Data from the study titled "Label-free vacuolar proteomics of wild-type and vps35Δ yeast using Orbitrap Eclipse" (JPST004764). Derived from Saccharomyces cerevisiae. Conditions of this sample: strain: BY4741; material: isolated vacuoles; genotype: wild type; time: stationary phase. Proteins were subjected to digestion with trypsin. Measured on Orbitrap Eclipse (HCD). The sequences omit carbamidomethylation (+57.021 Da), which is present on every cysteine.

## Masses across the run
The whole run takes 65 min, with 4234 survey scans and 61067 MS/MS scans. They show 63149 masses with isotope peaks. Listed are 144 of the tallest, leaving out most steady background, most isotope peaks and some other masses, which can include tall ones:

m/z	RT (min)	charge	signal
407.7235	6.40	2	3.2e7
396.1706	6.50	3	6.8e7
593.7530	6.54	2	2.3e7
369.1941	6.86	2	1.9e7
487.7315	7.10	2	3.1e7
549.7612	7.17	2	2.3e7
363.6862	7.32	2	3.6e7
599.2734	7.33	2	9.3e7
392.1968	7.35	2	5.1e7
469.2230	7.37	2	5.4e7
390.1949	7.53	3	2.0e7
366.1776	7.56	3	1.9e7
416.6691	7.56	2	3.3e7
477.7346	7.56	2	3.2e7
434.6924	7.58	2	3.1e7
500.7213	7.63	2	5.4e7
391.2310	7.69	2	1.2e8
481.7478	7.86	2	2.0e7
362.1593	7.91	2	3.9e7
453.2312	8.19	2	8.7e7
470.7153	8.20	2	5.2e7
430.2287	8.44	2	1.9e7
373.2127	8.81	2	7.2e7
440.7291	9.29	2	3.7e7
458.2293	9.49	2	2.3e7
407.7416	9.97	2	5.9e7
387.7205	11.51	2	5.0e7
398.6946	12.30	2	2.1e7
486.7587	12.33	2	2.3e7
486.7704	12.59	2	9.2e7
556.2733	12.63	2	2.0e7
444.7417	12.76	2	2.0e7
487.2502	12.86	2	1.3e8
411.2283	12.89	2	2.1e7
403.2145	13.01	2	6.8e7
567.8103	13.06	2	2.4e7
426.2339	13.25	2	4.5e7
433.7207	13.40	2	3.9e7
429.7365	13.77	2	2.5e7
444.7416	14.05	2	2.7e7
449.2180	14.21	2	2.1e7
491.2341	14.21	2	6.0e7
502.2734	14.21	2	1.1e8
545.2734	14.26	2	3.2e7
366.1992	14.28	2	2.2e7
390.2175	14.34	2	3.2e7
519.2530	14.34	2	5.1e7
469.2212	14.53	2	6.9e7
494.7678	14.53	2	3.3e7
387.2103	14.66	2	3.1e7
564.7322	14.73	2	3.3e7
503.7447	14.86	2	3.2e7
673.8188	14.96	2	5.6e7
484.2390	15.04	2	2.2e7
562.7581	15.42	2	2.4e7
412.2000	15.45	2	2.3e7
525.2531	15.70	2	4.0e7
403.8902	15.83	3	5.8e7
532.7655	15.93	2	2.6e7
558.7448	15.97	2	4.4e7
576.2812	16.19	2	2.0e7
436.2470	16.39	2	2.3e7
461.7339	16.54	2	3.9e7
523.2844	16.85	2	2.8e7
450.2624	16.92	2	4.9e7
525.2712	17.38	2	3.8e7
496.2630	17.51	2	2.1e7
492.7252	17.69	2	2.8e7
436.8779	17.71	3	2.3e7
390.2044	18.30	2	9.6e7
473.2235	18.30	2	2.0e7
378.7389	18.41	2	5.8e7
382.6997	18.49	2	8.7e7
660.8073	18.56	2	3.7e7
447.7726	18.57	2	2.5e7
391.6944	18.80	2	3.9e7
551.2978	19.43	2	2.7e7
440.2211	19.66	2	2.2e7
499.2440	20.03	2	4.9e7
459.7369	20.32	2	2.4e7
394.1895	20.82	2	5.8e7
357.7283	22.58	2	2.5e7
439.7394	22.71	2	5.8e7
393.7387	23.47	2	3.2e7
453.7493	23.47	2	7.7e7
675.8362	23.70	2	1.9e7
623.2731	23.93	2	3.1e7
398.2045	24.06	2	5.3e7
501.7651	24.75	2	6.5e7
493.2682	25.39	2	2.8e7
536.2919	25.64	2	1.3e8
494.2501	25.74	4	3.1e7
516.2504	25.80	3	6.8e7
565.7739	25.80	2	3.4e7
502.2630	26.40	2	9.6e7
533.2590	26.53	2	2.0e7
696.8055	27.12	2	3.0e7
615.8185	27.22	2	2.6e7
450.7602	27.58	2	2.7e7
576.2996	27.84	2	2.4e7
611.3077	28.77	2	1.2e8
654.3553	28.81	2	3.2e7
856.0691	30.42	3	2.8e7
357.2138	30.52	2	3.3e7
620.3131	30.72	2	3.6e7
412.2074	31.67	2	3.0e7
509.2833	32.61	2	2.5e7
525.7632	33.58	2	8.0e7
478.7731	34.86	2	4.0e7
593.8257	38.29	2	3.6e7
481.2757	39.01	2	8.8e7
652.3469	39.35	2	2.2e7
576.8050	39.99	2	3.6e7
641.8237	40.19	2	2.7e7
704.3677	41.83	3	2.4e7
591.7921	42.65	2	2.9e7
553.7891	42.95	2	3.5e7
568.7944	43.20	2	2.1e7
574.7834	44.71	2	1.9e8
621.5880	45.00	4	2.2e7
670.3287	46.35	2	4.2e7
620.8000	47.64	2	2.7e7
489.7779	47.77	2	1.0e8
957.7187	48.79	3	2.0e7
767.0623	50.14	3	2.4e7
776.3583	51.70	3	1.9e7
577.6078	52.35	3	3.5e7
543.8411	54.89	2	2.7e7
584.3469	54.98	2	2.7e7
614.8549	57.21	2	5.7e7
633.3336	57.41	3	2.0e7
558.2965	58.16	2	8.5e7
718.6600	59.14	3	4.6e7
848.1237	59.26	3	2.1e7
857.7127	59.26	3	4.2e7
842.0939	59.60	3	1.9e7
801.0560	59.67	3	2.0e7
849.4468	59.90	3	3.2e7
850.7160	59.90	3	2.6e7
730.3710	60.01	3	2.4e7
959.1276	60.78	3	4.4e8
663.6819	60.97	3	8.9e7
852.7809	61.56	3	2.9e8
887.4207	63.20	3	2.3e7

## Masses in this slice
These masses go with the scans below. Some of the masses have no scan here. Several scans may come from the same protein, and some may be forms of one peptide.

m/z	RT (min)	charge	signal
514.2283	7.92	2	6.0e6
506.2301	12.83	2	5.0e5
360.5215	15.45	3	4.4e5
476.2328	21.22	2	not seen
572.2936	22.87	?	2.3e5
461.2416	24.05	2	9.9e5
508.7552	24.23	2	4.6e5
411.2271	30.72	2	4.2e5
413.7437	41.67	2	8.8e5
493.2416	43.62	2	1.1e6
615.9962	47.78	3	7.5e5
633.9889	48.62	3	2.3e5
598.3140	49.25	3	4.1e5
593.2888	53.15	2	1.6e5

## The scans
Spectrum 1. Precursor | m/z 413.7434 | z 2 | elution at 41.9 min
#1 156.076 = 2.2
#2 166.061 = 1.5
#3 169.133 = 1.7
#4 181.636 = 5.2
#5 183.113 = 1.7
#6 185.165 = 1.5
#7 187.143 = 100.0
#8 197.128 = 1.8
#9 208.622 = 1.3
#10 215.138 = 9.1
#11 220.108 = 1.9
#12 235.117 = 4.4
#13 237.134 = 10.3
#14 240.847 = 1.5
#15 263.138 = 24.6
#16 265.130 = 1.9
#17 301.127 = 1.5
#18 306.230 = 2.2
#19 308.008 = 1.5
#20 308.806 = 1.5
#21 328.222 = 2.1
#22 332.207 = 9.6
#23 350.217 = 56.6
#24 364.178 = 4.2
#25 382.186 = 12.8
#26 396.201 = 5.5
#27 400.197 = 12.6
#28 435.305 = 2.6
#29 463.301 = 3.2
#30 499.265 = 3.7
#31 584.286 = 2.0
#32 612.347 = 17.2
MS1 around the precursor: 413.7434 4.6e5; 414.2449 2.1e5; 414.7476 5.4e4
Best candidate: TLLVHPF
Conf.: 95%
Matched peaks:
#1 156.076 = 2.2 = unassigned
#2 166.061 = 1.5 = unassigned
#3 169.133 = 1.7 = unassigned
#4 181.636 = 5.2 = unassigned
#5 183.113 = 1.7 = unassigned
#6 185.165 = 1.5 = unassigned
#7 187.143 = 100.0 = a2
#8 197.128 = 1.8 = b2-H2O
#9 208.622 = 1.3 = unassigned
#10 215.138 = 9.1 = b2
#11 220.108 = 1.9 = unassigned
#12 235.117 = 4.4 = internal HP
#13 237.134 = 10.3 = internal VH
#14 240.847 = 1.5 = unassigned
#15 263.138 = 24.6 = y2
#16 265.130 = 1.9 = unassigned
#17 301.127 = 1.5 = unassigned
#18 306.230 = 2.2 = unassigned
#19 308.008 = 1.5 = unassigned
#20 308.806 = 1.5 = unassigned
#21 328.222 = 2.1 = b3
#22 332.207 = 9.6 = unassigned
#23 350.217 = 56.6 = internal LVH
#24 364.178 = 4.2 = unassigned
#25 382.186 = 12.8 = y3-H2O
#26 396.201 = 5.5 = unassigned
#27 400.197 = 12.6 = y3
#28 435.305 = 2.6 = unassigned
#29 463.301 = 3.2 = internal LLVH
#30 499.265 = 3.7 = y4
#31 584.286 = 2.0 = unassigned
#32 612.347 = 17.2 = y5

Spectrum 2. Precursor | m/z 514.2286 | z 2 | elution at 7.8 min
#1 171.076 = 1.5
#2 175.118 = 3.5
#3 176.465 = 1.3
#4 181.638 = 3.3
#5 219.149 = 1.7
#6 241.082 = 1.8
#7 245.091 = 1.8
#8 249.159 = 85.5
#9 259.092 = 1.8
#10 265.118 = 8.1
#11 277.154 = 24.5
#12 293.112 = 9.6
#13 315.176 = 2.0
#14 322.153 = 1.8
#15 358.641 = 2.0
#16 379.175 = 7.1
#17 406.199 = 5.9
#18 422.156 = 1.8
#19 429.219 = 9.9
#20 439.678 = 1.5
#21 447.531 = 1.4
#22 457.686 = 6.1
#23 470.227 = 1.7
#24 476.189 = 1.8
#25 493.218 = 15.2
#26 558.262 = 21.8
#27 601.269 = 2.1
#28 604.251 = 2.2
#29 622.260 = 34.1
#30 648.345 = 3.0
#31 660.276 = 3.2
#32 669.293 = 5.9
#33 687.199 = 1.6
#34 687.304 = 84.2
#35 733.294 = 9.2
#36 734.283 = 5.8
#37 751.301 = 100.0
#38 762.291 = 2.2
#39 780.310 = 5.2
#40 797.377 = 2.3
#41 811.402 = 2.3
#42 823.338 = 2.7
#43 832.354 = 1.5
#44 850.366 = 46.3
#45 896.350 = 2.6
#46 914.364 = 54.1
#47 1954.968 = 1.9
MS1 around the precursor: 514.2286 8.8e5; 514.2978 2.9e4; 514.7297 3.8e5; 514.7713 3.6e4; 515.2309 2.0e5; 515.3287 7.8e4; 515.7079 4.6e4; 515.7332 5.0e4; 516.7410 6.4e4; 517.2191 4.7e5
Best candidate: IYEENGM[Oxidation]R
Conf.: 99%
Matched peaks:
#1 171.076 = 1.5 = unassigned
#2 175.118 = 3.5 = y1
#3 176.465 = 1.3 = unassigned
#4 181.638 = 3.3 = unassigned
#5 219.149 = 1.7 = unassigned
#6 241.082 = 1.8 = internal EE-H2O
#7 245.091 = 1.8 = unassigned
#8 249.159 = 85.5 = a2
#9 259.092 = 1.8 = internal EE
#10 265.118 = 8.1 = internal YE-CO
#11 277.154 = 24.5 = b2
#12 293.112 = 9.6 = internal YE
#13 315.176 = 2.0 = y3-CH4SO
#14 322.153 = 1.8 = y2
#15 358.641 = 2.0 = unassigned
#16 379.175 = 7.1 = y3
#17 406.199 = 5.9 = b3
#18 422.156 = 1.8 = internal YEE
#19 429.219 = 9.9 = y4-CH4SO
#20 439.678 = 1.5 = unassigned
#21 447.531 = 1.4 = unassigned
#22 457.686 = 6.1 = y7 2+
#23 470.227 = 1.7 = unassigned
#24 476.189 = 1.8 = y4-NH3
#25 493.218 = 15.2 = y4
#26 558.262 = 21.8 = y5-CH4SO
#27 601.269 = 2.1 = unassigned
#28 604.251 = 2.2 = y5-H2O
#29 622.260 = 34.1 = y5
#30 648.345 = 3.0 = unassigned
#31 660.276 = 3.2 = unassigned
#32 669.293 = 5.9 = unassigned
#33 687.199 = 1.6 = unassigned
#34 687.304 = 84.2 = y6-CH4SO
#35 733.294 = 9.2 = y6-H2O
#36 734.283 = 5.8 = unassigned
#37 751.301 = 100.0 = y6
#38 762.291 = 2.2 = unassigned
#39 780.310 = 5.2 = unassigned
#40 797.377 = 2.3 = unassigned
#41 811.402 = 2.3 = unassigned
#42 823.338 = 2.7 = unassigned
#43 832.354 = 1.5 = unassigned
#44 850.366 = 46.3 = y7-CH4SO
#45 896.350 = 2.6 = y7-H2O
#46 914.364 = 54.1 = y7
#47 1954.968 = 1.9 = unassigned

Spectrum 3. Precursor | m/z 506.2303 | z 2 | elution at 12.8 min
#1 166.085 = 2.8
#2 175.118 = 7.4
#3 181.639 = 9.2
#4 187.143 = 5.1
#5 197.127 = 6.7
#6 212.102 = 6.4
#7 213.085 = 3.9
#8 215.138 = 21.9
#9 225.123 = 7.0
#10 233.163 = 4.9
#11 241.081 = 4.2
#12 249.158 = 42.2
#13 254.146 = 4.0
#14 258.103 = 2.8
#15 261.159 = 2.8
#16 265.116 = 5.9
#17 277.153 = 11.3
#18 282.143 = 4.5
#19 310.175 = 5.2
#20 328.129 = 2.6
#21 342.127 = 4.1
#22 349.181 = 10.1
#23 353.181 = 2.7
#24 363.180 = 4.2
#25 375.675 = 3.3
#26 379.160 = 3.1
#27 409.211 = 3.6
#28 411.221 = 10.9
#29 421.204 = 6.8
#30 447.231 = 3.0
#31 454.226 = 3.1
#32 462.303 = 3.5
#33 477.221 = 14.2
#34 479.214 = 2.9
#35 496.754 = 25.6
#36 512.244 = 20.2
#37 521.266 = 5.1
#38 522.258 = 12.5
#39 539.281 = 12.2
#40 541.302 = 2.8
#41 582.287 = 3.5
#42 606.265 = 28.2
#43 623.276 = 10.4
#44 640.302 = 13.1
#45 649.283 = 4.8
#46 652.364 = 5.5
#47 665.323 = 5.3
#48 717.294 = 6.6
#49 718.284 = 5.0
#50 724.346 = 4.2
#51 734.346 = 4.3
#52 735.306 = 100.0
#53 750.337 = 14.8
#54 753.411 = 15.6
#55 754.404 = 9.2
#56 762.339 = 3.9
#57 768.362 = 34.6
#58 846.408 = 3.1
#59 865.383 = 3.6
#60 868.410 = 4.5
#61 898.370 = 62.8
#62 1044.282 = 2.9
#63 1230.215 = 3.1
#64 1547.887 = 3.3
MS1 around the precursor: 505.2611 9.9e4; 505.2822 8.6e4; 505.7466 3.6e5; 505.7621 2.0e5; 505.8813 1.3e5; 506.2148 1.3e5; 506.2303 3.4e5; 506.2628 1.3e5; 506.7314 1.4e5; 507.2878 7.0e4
Compared with scan 2, the neutral mass is about 16.00 Da lighter. Shared peaks include scan 2's b2 and y1. Shifted by that mass: that scan's y3 to 363.18, y4 to 477.22, y5 to 606.27, y6 to 735.31, y7 to 898.37.
Best candidate: IYEENGMR
Conf.: 99%
Matched peaks:
#1 166.085 = 2.8 = unassigned
#2 175.118 = 7.4 = y1
#3 181.639 = 9.2 = unassigned
#4 187.143 = 5.1 = unassigned
#5 197.127 = 6.7 = unassigned
#6 212.102 = 6.4 = unassigned
#7 213.085 = 3.9 = unassigned
#8 215.138 = 21.9 = unassigned
#9 225.123 = 7.0 = unassigned
#10 233.163 = 4.9 = unassigned
#11 241.081 = 4.2 = unassigned
#12 249.158 = 42.2 = a2
#13 254.146 = 4.0 = unassigned
#14 258.103 = 2.8 = unassigned
#15 261.159 = 2.8 = unassigned
#16 265.116 = 5.9 = unassigned
#17 277.153 = 11.3 = b2
#18 282.143 = 4.5 = unassigned
#19 310.175 = 5.2 = unassigned
#20 328.129 = 2.6 = unassigned
#21 342.127 = 4.1 = unassigned
#22 349.181 = 10.1 = unassigned
#23 353.181 = 2.7 = unassigned
#24 363.180 = 4.2 = y3
#25 375.675 = 3.3 = unassigned
#26 379.160 = 3.1 = unassigned
#27 409.211 = 3.6 = unassigned
#28 411.221 = 10.9 = unassigned
#29 421.204 = 6.8 = unassigned
#30 447.231 = 3.0 = unassigned
#31 454.226 = 3.1 = unassigned
#32 462.303 = 3.5 = unassigned
#33 477.221 = 14.2 = y4
#34 479.214 = 2.9 = unassigned
#35 496.754 = 25.6 = unassigned
#36 512.244 = 20.2 = unassigned
#37 521.266 = 5.1 = unassigned
#38 522.258 = 12.5 = unassigned
#39 539.281 = 12.2 = unassigned
#40 541.302 = 2.8 = unassigned
#41 582.287 = 3.5 = unassigned
#42 606.265 = 28.2 = y5
#43 623.276 = 10.4 = unassigned
#44 640.302 = 13.1 = unassigned
#45 649.283 = 4.8 = b5
#46 652.364 = 5.5 = unassigned
#47 665.323 = 5.3 = unassigned
#48 717.294 = 6.6 = y6-H2O
#49 718.284 = 5.0 = y6-NH3
#50 724.346 = 4.2 = unassigned
#51 734.346 = 4.3 = unassigned
#52 735.306 = 100.0 = y6
#53 750.337 = 14.8 = unassigned
#54 753.411 = 15.6 = unassigned
#55 754.404 = 9.2 = unassigned
#56 762.339 = 3.9 = unassigned
#57 768.362 = 34.6 = unassigned
#58 846.408 = 3.1 = unassigned
#59 865.383 = 3.6 = unassigned
#60 868.410 = 4.5 = unassigned
#61 898.370 = 62.8 = y7
#62 1044.282 = 2.9 = unassigned
#63 1230.215 = 3.1 = unassigned
#64 1547.887 = 3.3 = unassigned

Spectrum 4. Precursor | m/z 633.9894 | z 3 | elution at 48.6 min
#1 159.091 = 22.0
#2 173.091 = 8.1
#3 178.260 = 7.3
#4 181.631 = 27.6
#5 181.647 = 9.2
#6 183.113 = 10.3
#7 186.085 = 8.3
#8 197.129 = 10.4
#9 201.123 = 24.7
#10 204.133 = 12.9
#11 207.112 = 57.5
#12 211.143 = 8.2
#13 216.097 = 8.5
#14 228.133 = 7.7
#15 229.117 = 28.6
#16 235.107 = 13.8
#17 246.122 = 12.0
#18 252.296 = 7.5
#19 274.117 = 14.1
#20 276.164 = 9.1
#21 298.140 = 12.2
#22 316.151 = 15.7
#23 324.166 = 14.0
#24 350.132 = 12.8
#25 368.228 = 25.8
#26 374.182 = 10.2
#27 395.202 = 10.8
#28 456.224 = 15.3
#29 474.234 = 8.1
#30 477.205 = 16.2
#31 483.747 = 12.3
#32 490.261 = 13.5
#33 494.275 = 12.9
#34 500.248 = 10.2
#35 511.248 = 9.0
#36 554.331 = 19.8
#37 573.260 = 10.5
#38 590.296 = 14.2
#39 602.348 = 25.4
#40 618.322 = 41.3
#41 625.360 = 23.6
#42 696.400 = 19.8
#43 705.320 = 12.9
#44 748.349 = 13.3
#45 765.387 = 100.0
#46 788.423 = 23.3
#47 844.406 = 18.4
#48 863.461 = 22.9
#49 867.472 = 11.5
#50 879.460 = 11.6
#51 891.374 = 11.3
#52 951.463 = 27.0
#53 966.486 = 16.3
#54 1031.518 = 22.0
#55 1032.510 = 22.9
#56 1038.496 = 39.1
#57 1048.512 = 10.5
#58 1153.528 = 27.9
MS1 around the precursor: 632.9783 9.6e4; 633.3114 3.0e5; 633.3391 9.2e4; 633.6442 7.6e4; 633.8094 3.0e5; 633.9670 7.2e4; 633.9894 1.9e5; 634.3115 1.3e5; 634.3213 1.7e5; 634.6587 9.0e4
Best candidate: FSQNIDLSQGNAASVHVL
Conf.: 99%
Matched peaks:
#1 159.091 = 22.0 = unassigned
#2 173.091 = 8.1 = unassigned
#3 178.260 = 7.3 = unassigned
#4 181.631 = 27.6 = unassigned
#5 181.647 = 9.2 = unassigned
#6 183.113 = 10.3 = unassigned
#7 186.085 = 8.3 = unassigned
#8 197.129 = 10.4 = unassigned
#9 201.123 = 24.7 = unassigned
#10 204.133 = 12.9 = unassigned
#11 207.112 = 57.5 = a2
#12 211.143 = 8.2 = unassigned
#13 216.097 = 8.5 = unassigned
#14 228.133 = 7.7 = unassigned
#15 229.117 = 28.6 = unassigned
#16 235.107 = 13.8 = b2
#17 246.122 = 12.0 = unassigned
#18 252.296 = 7.5 = unassigned
#19 274.117 = 14.1 = unassigned
#20 276.164 = 9.1 = unassigned
#21 298.140 = 12.2 = internal DLS-H2O
#22 316.151 = 15.7 = internal DLS
#23 324.166 = 14.0 = internal SVH
#24 350.132 = 12.8 = unassigned
#25 368.228 = 25.8 = y3
#26 374.182 = 10.2 = unassigned
#27 395.202 = 10.8 = internal ASVH
#28 456.224 = 15.3 = unassigned
#29 474.234 = 8.1 = unassigned
#30 477.205 = 16.2 = b4
#31 483.747 = 12.3 = unassigned
#32 490.261 = 13.5 = unassigned
#33 494.275 = 12.9 = unassigned
#34 500.248 = 10.2 = unassigned
#35 511.248 = 9.0 = unassigned
#36 554.331 = 19.8 = y5
#37 573.260 = 10.5 = b5-NH3
#38 590.296 = 14.2 = b5
#39 602.348 = 25.4 = unassigned
#40 618.322 = 41.3 = unassigned
#41 625.360 = 23.6 = y6
#42 696.400 = 19.8 = y7
#43 705.320 = 12.9 = b6
#44 748.349 = 13.3 = unassigned
#45 765.387 = 100.0 = unassigned
#46 788.423 = 23.3 = unassigned
#47 844.406 = 18.4 = unassigned
#48 863.461 = 22.9 = unassigned
#49 867.472 = 11.5 = y9
#50 879.460 = 11.6 = unassigned
#51 891.374 = 11.3 = unassigned
#52 951.463 = 27.0 = unassigned
#53 966.486 = 16.3 = unassigned
#54 1031.518 = 22.0 = unassigned
#55 1032.510 = 22.9 = unassigned
#56 1038.496 = 39.1 = unassigned
#57 1048.512 = 10.5 = unassigned
#58 1153.528 = 27.9 = unassigned

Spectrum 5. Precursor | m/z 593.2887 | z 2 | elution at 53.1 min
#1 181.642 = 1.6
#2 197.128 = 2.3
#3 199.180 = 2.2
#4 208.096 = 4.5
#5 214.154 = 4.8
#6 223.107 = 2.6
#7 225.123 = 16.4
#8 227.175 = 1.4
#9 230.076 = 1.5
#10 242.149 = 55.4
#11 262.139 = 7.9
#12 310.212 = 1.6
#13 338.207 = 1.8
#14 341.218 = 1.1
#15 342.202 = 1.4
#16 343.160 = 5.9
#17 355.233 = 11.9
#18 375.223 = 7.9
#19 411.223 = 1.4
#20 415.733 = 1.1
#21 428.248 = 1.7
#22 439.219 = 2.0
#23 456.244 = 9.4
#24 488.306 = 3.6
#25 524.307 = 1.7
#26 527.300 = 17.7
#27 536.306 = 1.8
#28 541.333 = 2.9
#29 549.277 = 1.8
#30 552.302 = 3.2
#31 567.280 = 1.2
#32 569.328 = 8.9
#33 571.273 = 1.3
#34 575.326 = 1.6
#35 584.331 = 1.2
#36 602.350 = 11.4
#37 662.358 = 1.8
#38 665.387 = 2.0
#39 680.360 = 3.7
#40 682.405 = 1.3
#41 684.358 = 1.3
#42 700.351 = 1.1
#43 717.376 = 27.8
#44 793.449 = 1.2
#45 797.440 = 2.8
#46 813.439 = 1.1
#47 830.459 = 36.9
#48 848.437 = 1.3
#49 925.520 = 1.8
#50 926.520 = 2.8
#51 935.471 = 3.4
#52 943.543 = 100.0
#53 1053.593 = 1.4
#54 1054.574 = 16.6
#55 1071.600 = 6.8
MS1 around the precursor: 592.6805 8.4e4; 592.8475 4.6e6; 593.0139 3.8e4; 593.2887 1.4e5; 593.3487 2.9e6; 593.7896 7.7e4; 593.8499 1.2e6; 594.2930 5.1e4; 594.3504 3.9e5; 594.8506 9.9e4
Best candidate: SYSWLSWTR
Conf.: 90%
Matched peaks:
#1 181.642 = 1.6 = unassigned
#2 197.128 = 2.3 = unassigned
#3 199.180 = 2.2 = unassigned
#4 208.096 = 4.5 = unassigned
#5 214.154 = 4.8 = unassigned
#6 223.107 = 2.6 = a2
#7 225.123 = 16.4 = unassigned
#8 227.175 = 1.4 = unassigned
#9 230.076 = 1.5 = unassigned
#10 242.149 = 55.4 = unassigned
#11 262.139 = 7.9 = unassigned
#12 310.212 = 1.6 = unassigned
#13 338.207 = 1.8 = unassigned
#14 341.218 = 1.1 = unassigned
#15 342.202 = 1.4 = unassigned
#16 343.160 = 5.9 = unassigned
#17 355.233 = 11.9 = unassigned
#18 375.223 = 7.9 = unassigned
#19 411.223 = 1.4 = unassigned
#20 415.733 = 1.1 = unassigned
#21 428.248 = 1.7 = unassigned
#22 439.219 = 2.0 = unassigned
#23 456.244 = 9.4 = unassigned
#24 488.306 = 3.6 = unassigned
#25 524.307 = 1.7 = unassigned
#26 527.300 = 17.7 = unassigned
#27 536.306 = 1.8 = unassigned
#28 541.333 = 2.9 = unassigned
#29 549.277 = 1.8 = y4
#30 552.302 = 3.2 = unassigned
#31 567.280 = 1.2 = unassigned
#32 569.328 = 8.9 = unassigned
#33 571.273 = 1.3 = unassigned
#34 575.326 = 1.6 = unassigned
#35 584.331 = 1.2 = unassigned
#36 602.350 = 11.4 = unassigned
#37 662.358 = 1.8 = y5
#38 665.387 = 2.0 = unassigned
#39 680.360 = 3.7 = unassigned
#40 682.405 = 1.3 = unassigned
#41 684.358 = 1.3 = unassigned
#42 700.351 = 1.1 = unassigned
#43 717.376 = 27.8 = unassigned
#44 793.449 = 1.2 = unassigned
#45 797.440 = 2.8 = unassigned
#46 813.439 = 1.1 = unassigned
#47 830.459 = 36.9 = unassigned
#48 848.437 = 1.3 = y6
#49 925.520 = 1.8 = unassigned
#50 926.520 = 2.8 = unassigned
#51 935.471 = 3.4 = y7
#52 943.543 = 100.0 = unassigned
#53 1053.593 = 1.4 = unassigned
#54 1054.574 = 16.6 = unassigned
#55 1071.600 = 6.8 = unassigned
Likely also present: IQLIDNLLDK, charge 2, m/z 592.85; its peaks: 242.15 is b2, 262.14 is y2, 355.23 is b3, 375.22 is y3, 488.31 is y4, 602.35 is y5, 717.38 is y6, 830.46 is y7, 943.54 is y8, 1071.60 is y9

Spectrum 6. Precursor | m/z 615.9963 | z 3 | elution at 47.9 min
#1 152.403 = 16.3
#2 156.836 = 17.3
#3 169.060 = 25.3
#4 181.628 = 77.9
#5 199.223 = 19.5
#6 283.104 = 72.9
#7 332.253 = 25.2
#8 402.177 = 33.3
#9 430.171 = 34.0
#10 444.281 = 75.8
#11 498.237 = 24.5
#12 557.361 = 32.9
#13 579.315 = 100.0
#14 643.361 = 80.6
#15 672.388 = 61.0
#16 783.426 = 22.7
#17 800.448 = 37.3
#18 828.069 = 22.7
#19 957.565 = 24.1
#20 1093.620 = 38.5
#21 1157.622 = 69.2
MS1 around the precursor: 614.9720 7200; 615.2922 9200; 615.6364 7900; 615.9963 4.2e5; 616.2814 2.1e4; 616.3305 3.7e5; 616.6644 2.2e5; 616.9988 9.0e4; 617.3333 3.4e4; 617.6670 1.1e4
Best candidate: EGNFLKPM[Oxidation]LQDLPSIK
Conf.: 90%
Matched peaks:
#1 152.403 = 16.3 = unassigned
#2 156.836 = 17.3 = unassigned
#3 169.060 = 25.3 = b2-H2O
#4 181.628 = 77.9 = unassigned
#5 199.223 = 19.5 = unassigned
#6 283.104 = 72.9 = b3-H2O
#7 332.253 = 25.2 = unassigned
#8 402.177 = 33.3 = unassigned
#9 430.171 = 34.0 = b4-H2O
#10 444.281 = 75.8 = y4
#11 498.237 = 24.5 = unassigned
#12 557.361 = 32.9 = y5
#13 579.315 = 100.0 = y10 2+
#14 643.361 = 80.6 = y11 2+
#15 672.388 = 61.0 = y6
#16 783.426 = 22.7 = y7-NH3
#17 800.448 = 37.3 = y7
#18 828.069 = 22.7 = unassigned
#19 957.565 = 24.1 = unassigned
#20 1093.620 = 38.5 = y10-CH4SO
#21 1157.622 = 69.2 = y10

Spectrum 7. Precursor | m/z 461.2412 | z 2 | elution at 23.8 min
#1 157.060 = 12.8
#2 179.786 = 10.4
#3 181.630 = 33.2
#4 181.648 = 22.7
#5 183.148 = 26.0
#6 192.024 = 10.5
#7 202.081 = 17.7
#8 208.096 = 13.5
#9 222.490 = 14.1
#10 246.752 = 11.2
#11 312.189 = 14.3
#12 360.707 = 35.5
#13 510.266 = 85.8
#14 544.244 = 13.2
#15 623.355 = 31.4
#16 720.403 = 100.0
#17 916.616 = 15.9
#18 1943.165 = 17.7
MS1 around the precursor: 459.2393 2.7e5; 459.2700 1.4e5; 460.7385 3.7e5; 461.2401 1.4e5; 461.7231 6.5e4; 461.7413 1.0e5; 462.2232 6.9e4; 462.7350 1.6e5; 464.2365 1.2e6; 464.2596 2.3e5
Best candidate: SNPLTFSR
Conf.: 90%
Matched peaks:
#1 157.060 = 12.8 = unassigned
#2 179.786 = 10.4 = unassigned
#3 181.630 = 33.2 = unassigned
#4 181.648 = 22.7 = unassigned
#5 183.148 = 26.0 = unassigned
#6 192.024 = 10.5 = unassigned
#7 202.081 = 17.7 = b2
#8 208.096 = 13.5 = unassigned
#9 222.490 = 14.1 = unassigned
#10 246.752 = 11.2 = unassigned
#11 312.189 = 14.3 = internal PLT
#12 360.707 = 35.5 = y6 2+
#13 510.266 = 85.8 = y4
#14 544.244 = 13.2 = unassigned
#15 623.355 = 31.4 = y5
#16 720.403 = 100.0 = y6
#17 916.616 = 15.9 = unassigned
#18 1943.165 = 17.7 = unassigned

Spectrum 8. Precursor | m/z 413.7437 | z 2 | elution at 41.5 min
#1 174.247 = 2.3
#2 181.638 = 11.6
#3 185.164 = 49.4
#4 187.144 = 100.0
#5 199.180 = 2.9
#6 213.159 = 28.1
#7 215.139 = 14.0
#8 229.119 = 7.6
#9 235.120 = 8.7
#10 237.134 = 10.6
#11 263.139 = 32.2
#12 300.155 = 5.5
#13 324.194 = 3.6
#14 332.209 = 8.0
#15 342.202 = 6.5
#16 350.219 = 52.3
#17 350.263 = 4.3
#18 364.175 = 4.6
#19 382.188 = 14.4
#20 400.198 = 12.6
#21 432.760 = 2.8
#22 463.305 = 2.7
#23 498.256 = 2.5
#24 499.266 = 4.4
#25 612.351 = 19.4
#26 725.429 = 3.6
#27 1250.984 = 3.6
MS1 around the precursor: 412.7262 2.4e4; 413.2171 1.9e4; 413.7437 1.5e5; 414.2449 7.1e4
Same precursor as scan 1 and at about the same time. Recurring here: scan 1's b2, y2, y3, y4 and y5.
Best candidate: TLLVHPF
Conf.: 99%
Matched peaks:
#1 174.247 = 2.3 = unassigned
#2 181.638 = 11.6 = unassigned
#3 185.164 = 49.4 = internal LV-CO
#4 187.144 = 100.0 = a2
#5 199.180 = 2.9 = unassigned
#6 213.159 = 28.1 = internal LV
#7 215.139 = 14.0 = b2
#8 229.119 = 7.6 = unassigned
#9 235.120 = 8.7 = internal HP
#10 237.134 = 10.6 = internal VH
#11 263.139 = 32.2 = y2
#12 300.155 = 5.5 = unassigned
#13 324.194 = 3.6 = unassigned
#14 332.209 = 8.0 = unassigned
#15 342.202 = 6.5 = unassigned
#16 350.219 = 52.3 = internal LVH
#17 350.263 = 4.3 = unassigned
#18 364.175 = 4.6 = unassigned
#19 382.188 = 14.4 = y3-H2O
#20 400.198 = 12.6 = y3
#21 432.760 = 2.8 = unassigned
#22 463.305 = 2.7 = internal LLVH
#23 498.256 = 2.5 = unassigned
#24 499.266 = 4.4 = y4
#25 612.351 = 19.4 = y5
#26 725.429 = 3.6 = y6
#27 1250.984 = 3.6 = unassigned

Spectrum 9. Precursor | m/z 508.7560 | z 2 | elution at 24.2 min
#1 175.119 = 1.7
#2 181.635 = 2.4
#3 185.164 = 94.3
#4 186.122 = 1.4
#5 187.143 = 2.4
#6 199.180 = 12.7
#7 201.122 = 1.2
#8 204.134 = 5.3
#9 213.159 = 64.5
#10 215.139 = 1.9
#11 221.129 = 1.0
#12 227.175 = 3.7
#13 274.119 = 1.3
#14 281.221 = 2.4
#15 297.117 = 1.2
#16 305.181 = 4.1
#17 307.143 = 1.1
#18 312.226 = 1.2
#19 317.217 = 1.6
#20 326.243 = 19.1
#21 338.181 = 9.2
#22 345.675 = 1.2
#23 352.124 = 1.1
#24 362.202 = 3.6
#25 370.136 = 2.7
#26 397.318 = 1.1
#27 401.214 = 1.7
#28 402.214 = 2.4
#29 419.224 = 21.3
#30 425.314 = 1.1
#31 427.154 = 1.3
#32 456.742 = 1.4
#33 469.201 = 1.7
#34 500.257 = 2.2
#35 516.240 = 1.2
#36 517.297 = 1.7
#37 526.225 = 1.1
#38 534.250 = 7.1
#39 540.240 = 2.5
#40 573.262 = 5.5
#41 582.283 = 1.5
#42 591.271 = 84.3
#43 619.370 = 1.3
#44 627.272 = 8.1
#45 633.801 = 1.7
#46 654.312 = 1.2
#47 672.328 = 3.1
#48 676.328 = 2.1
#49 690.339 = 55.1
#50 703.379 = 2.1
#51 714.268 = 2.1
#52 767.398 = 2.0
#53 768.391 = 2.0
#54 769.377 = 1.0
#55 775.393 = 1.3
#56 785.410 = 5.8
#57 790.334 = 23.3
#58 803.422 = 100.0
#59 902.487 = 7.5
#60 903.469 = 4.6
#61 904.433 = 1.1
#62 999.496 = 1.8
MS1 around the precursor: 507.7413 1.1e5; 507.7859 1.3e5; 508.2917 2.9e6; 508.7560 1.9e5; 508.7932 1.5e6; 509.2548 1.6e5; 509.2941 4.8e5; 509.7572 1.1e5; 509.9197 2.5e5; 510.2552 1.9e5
Best candidate: LLYSSDYR
Conf.: 90%
Matched peaks:
#1 175.119 = 1.7 = y1
#2 181.635 = 2.4 = unassigned
#3 185.164 = 94.3 = unassigned
#4 186.122 = 1.4 = unassigned
#5 187.143 = 2.4 = unassigned
#6 199.180 = 12.7 = a2
#7 201.122 = 1.2 = unassigned
#8 204.134 = 5.3 = unassigned
#9 213.159 = 64.5 = unassigned
#10 215.139 = 1.9 = unassigned
#11 221.129 = 1.0 = unassigned
#12 227.175 = 3.7 = b2
#13 274.119 = 1.3 = unassigned
#14 281.221 = 2.4 = unassigned
#15 297.117 = 1.2 = unassigned
#16 305.181 = 4.1 = unassigned
#17 307.143 = 1.1 = unassigned
#18 312.226 = 1.2 = unassigned
#19 317.217 = 1.6 = unassigned
#20 326.243 = 19.1 = unassigned
#21 338.181 = 9.2 = y2
#22 345.675 = 1.2 = unassigned
#23 352.124 = 1.1 = unassigned
#24 362.202 = 3.6 = unassigned
#25 370.136 = 2.7 = unassigned
#26 397.318 = 1.1 = unassigned
#27 401.214 = 1.7 = unassigned
#28 402.214 = 2.4 = unassigned
#29 419.224 = 21.3 = unassigned
#30 425.314 = 1.1 = unassigned
#31 427.154 = 1.3 = unassigned
#32 456.742 = 1.4 = unassigned
#33 469.201 = 1.7 = unassigned
#34 500.257 = 2.2 = unassigned
#35 516.240 = 1.2 = unassigned
#36 517.297 = 1.7 = unassigned
#37 526.225 = 1.1 = unassigned
#38 534.250 = 7.1 = unassigned
#39 540.240 = 2.5 = y4
#40 573.262 = 5.5 = unassigned
#41 582.283 = 1.5 = unassigned
#42 591.271 = 84.3 = unassigned
#43 619.370 = 1.3 = unassigned
#44 627.272 = 8.1 = y5
#45 633.801 = 1.7 = unassigned
#46 654.312 = 1.2 = unassigned
#47 672.328 = 3.1 = unassigned
#48 676.328 = 2.1 = unassigned
#49 690.339 = 55.1 = unassigned
#50 703.379 = 2.1 = unassigned
#51 714.268 = 2.1 = unassigned
#52 767.398 = 2.0 = unassigned
#53 768.391 = 2.0 = unassigned
#54 769.377 = 1.0 = unassigned
#55 775.393 = 1.3 = unassigned
#56 785.410 = 5.8 = unassigned
#57 790.334 = 23.3 = y6
#58 803.422 = 100.0 = unassigned
#59 902.487 = 7.5 = unassigned
#60 903.469 = 4.6 = unassigned
#61 904.433 = 1.1 = unassigned
#62 999.496 = 1.8 = unassigned

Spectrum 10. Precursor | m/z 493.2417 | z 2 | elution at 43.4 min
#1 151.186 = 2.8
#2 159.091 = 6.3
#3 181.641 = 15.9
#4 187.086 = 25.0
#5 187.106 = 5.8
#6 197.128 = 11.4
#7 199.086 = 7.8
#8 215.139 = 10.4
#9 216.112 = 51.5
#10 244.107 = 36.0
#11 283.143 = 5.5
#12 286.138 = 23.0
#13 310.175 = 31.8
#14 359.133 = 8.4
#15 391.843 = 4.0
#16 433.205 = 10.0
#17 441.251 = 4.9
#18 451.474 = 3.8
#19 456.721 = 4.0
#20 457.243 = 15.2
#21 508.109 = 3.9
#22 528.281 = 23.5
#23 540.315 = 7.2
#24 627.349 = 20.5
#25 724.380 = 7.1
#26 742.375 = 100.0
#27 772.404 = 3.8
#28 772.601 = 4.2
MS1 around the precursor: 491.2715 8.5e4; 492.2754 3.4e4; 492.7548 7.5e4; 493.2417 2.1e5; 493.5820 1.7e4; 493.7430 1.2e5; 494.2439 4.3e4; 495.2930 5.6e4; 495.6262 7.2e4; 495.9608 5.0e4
Best candidate: GWDVAFYK
Conf.: 99%
Matched peaks:
#1 151.186 = 2.8 = unassigned
#2 159.091 = 6.3 = immonium W
#3 181.641 = 15.9 = unassigned
#4 187.086 = 25.0 = unassigned
#5 187.106 = 5.8 = unassigned
#6 197.128 = 11.4 = unassigned
#7 199.086 = 7.8 = unassigned
#8 215.139 = 10.4 = unassigned
#9 216.112 = 51.5 = a2
#10 244.107 = 36.0 = b2
#11 283.143 = 5.5 = unassigned
#12 286.138 = 23.0 = internal DVA
#13 310.175 = 31.8 = y2
#14 359.133 = 8.4 = b3
#15 391.843 = 4.0 = unassigned
#16 433.205 = 10.0 = internal DVAF
#17 441.251 = 4.9 = unassigned
#18 451.474 = 3.8 = unassigned
#19 456.721 = 4.0 = unassigned
#20 457.243 = 15.2 = y3
#21 508.109 = 3.9 = unassigned
#22 528.281 = 23.5 = y4
#23 540.315 = 7.2 = unassigned
#24 627.349 = 20.5 = y5
#25 724.380 = 7.1 = unassigned
#26 742.375 = 100.0 = y6
#27 772.404 = 3.8 = unassigned
#28 772.601 = 4.2 = unassigned

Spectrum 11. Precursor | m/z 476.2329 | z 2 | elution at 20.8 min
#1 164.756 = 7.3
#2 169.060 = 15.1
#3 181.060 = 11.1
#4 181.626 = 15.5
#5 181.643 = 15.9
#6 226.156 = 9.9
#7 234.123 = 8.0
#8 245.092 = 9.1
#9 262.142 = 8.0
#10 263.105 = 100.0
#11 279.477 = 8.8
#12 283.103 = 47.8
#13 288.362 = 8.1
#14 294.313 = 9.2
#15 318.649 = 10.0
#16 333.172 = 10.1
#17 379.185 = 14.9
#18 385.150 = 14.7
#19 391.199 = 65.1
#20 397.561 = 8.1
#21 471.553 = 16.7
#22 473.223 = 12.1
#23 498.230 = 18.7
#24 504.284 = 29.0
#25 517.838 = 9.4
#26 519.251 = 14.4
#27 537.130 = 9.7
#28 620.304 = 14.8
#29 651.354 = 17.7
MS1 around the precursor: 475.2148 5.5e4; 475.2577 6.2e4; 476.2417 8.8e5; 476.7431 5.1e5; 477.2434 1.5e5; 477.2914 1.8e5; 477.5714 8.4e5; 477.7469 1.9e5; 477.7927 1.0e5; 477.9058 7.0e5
Best candidate: EGNFLKPM[Oxidation]
Conf.: 99%
Matched peaks:
#1 164.756 = 7.3 = unassigned
#2 169.060 = 15.1 = b2-H2O
#3 181.060 = 11.1 = unassigned
#4 181.626 = 15.5 = unassigned
#5 181.643 = 15.9 = unassigned
#6 226.156 = 9.9 = internal KP
#7 234.123 = 8.0 = unassigned
#8 245.092 = 9.1 = unassigned
#9 262.142 = 8.0 = unassigned
#10 263.105 = 100.0 = y2
#11 279.477 = 8.8 = unassigned
#12 283.103 = 47.8 = b3-H2O
#13 288.362 = 8.1 = unassigned
#14 294.313 = 9.2 = unassigned
#15 318.649 = 10.0 = unassigned
#16 333.172 = 10.1 = unassigned
#17 379.185 = 14.9 = unassigned
#18 385.150 = 14.7 = unassigned
#19 391.199 = 65.1 = y3
#20 397.561 = 8.1 = unassigned
#21 471.553 = 16.7 = unassigned
#22 473.223 = 12.1 = unassigned
#23 498.230 = 18.7 = unassigned
#24 504.284 = 29.0 = y4
#25 517.838 = 9.4 = unassigned
#26 519.251 = 14.4 = unassigned
#27 537.130 = 9.7 = unassigned
#28 620.304 = 14.8 = unassigned
#29 651.354 = 17.7 = y5

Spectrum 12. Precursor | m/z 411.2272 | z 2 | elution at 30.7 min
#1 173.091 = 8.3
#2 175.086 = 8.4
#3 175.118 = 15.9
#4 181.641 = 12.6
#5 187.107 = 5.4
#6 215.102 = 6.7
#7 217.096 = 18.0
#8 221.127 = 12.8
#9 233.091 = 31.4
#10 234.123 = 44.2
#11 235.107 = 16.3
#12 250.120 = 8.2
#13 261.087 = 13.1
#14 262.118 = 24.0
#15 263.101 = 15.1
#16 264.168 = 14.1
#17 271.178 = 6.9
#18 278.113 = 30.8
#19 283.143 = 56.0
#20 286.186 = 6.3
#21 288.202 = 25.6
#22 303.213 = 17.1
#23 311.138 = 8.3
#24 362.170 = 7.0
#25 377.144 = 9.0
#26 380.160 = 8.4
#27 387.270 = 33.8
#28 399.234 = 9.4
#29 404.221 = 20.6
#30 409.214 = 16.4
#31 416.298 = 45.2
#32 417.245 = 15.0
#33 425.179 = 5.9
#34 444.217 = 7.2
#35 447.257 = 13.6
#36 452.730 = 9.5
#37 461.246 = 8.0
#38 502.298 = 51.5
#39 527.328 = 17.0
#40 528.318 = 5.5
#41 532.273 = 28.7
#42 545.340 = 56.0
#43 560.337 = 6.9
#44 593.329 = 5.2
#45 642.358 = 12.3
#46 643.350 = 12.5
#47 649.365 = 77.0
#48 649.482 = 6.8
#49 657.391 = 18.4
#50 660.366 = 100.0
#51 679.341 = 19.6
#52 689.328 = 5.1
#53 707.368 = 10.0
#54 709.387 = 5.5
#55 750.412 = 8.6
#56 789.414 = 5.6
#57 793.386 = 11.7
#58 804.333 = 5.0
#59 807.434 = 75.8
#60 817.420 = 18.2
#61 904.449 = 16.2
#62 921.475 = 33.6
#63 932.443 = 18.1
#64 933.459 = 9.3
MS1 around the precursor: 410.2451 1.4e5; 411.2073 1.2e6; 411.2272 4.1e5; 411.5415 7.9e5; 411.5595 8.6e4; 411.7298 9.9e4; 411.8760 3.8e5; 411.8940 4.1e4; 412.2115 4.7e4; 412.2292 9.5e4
Best candidate: ATFDVLR
Conf.: 95%
Matched peaks:
#1 173.091 = 8.3 = b2
#2 175.086 = 8.4 = unassigned
#3 175.118 = 15.9 = y1
#4 181.641 = 12.6 = unassigned
#5 187.107 = 5.4 = unassigned
#6 215.102 = 6.7 = unassigned
#7 217.096 = 18.0 = unassigned
#8 221.127 = 12.8 = unassigned
#9 233.091 = 31.4 = unassigned
#10 234.123 = 44.2 = unassigned
#11 235.107 = 16.3 = unassigned
#12 250.120 = 8.2 = unassigned
#13 261.087 = 13.1 = unassigned
#14 262.118 = 24.0 = unassigned
#15 263.101 = 15.1 = unassigned
#16 264.168 = 14.1 = unassigned
#17 271.178 = 6.9 = y2-NH3
#18 278.113 = 30.8 = unassigned
#19 283.143 = 56.0 = unassigned
#20 286.186 = 6.3 = unassigned
#21 288.202 = 25.6 = y2
#22 303.213 = 17.1 = unassigned
#23 311.138 = 8.3 = unassigned
#24 362.170 = 7.0 = unassigned
#25 377.144 = 9.0 = unassigned
#26 380.160 = 8.4 = unassigned
#27 387.270 = 33.8 = y3
#28 399.234 = 9.4 = unassigned
#29 404.221 = 20.6 = unassigned
#30 409.214 = 16.4 = unassigned
#31 416.298 = 45.2 = unassigned
#32 417.245 = 15.0 = unassigned
#33 425.179 = 5.9 = unassigned
#34 444.217 = 7.2 = unassigned
#35 447.257 = 13.6 = unassigned
#36 452.730 = 9.5 = unassigned
#37 461.246 = 8.0 = unassigned
#38 502.298 = 51.5 = y4
#39 527.328 = 17.0 = unassigned
#40 528.318 = 5.5 = unassigned
#41 532.273 = 28.7 = unassigned
#42 545.340 = 56.0 = unassigned
#43 560.337 = 6.9 = unassigned
#44 593.329 = 5.2 = unassigned
#45 642.358 = 12.3 = unassigned
#46 643.350 = 12.5 = unassigned
#47 649.365 = 77.0 = y5
#48 649.482 = 6.8 = unassigned
#49 657.391 = 18.4 = unassigned
#50 660.366 = 100.0 = unassigned
#51 679.341 = 19.6 = unassigned
#52 689.328 = 5.1 = unassigned
#53 707.368 = 10.0 = unassigned
#54 709.387 = 5.5 = unassigned
#55 750.412 = 8.6 = y6
#56 789.414 = 5.6 = unassigned
#57 793.386 = 11.7 = unassigned
#58 804.333 = 5.0 = unassigned
#59 807.434 = 75.8 = unassigned
#60 817.420 = 18.2 = unassigned
#61 904.449 = 16.2 = unassigned
#62 921.475 = 33.6 = unassigned
#63 932.443 = 18.1 = unassigned
#64 933.459 = 9.3 = unassigned

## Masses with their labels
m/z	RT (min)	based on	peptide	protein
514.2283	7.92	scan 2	IYEENGM[Oxidation]R	PFF1 (or a close relative)
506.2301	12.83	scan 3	IYEENGMR	PFF1 (or a close relative)
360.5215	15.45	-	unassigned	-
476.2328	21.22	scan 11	EGNFLKPM[Oxidation]	PFF1 (or a close relative)
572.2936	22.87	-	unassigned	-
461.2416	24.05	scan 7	SNPLTFSR	PFF1 (or a close relative)
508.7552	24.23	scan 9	LLYSSDYR	PFF1 (or a close relative)
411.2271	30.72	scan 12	ATFDVLR	PFF1 (or a close relative)
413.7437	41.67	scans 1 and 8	TLLVHPF	PFF1 (or a close relative)
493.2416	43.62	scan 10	GWDVAFYK	PFF1 (or a close relative)
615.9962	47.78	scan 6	EGNFLKPM[Oxidation]LQDLPSIK	PFF1 (or a close relative)
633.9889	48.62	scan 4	FSQNIDLSQGNAASVHVL	PFF1 (or a close relative)
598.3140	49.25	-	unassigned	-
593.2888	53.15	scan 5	SYSWLSWTR	PFF1

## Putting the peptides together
- Scans 1, 2, 3, 4, 5, 6, 7, 8, 9, 10, 11 and 12: 10 peptides of Vacuolar membrane protease (PFF1, P38244). These scans cover residues 279-294, 389-397, 419-426, 481-488, 665-671, 710-716, 726-743 and 746-761 of its 976 residues. 9 of the peptides could also come from a close relative.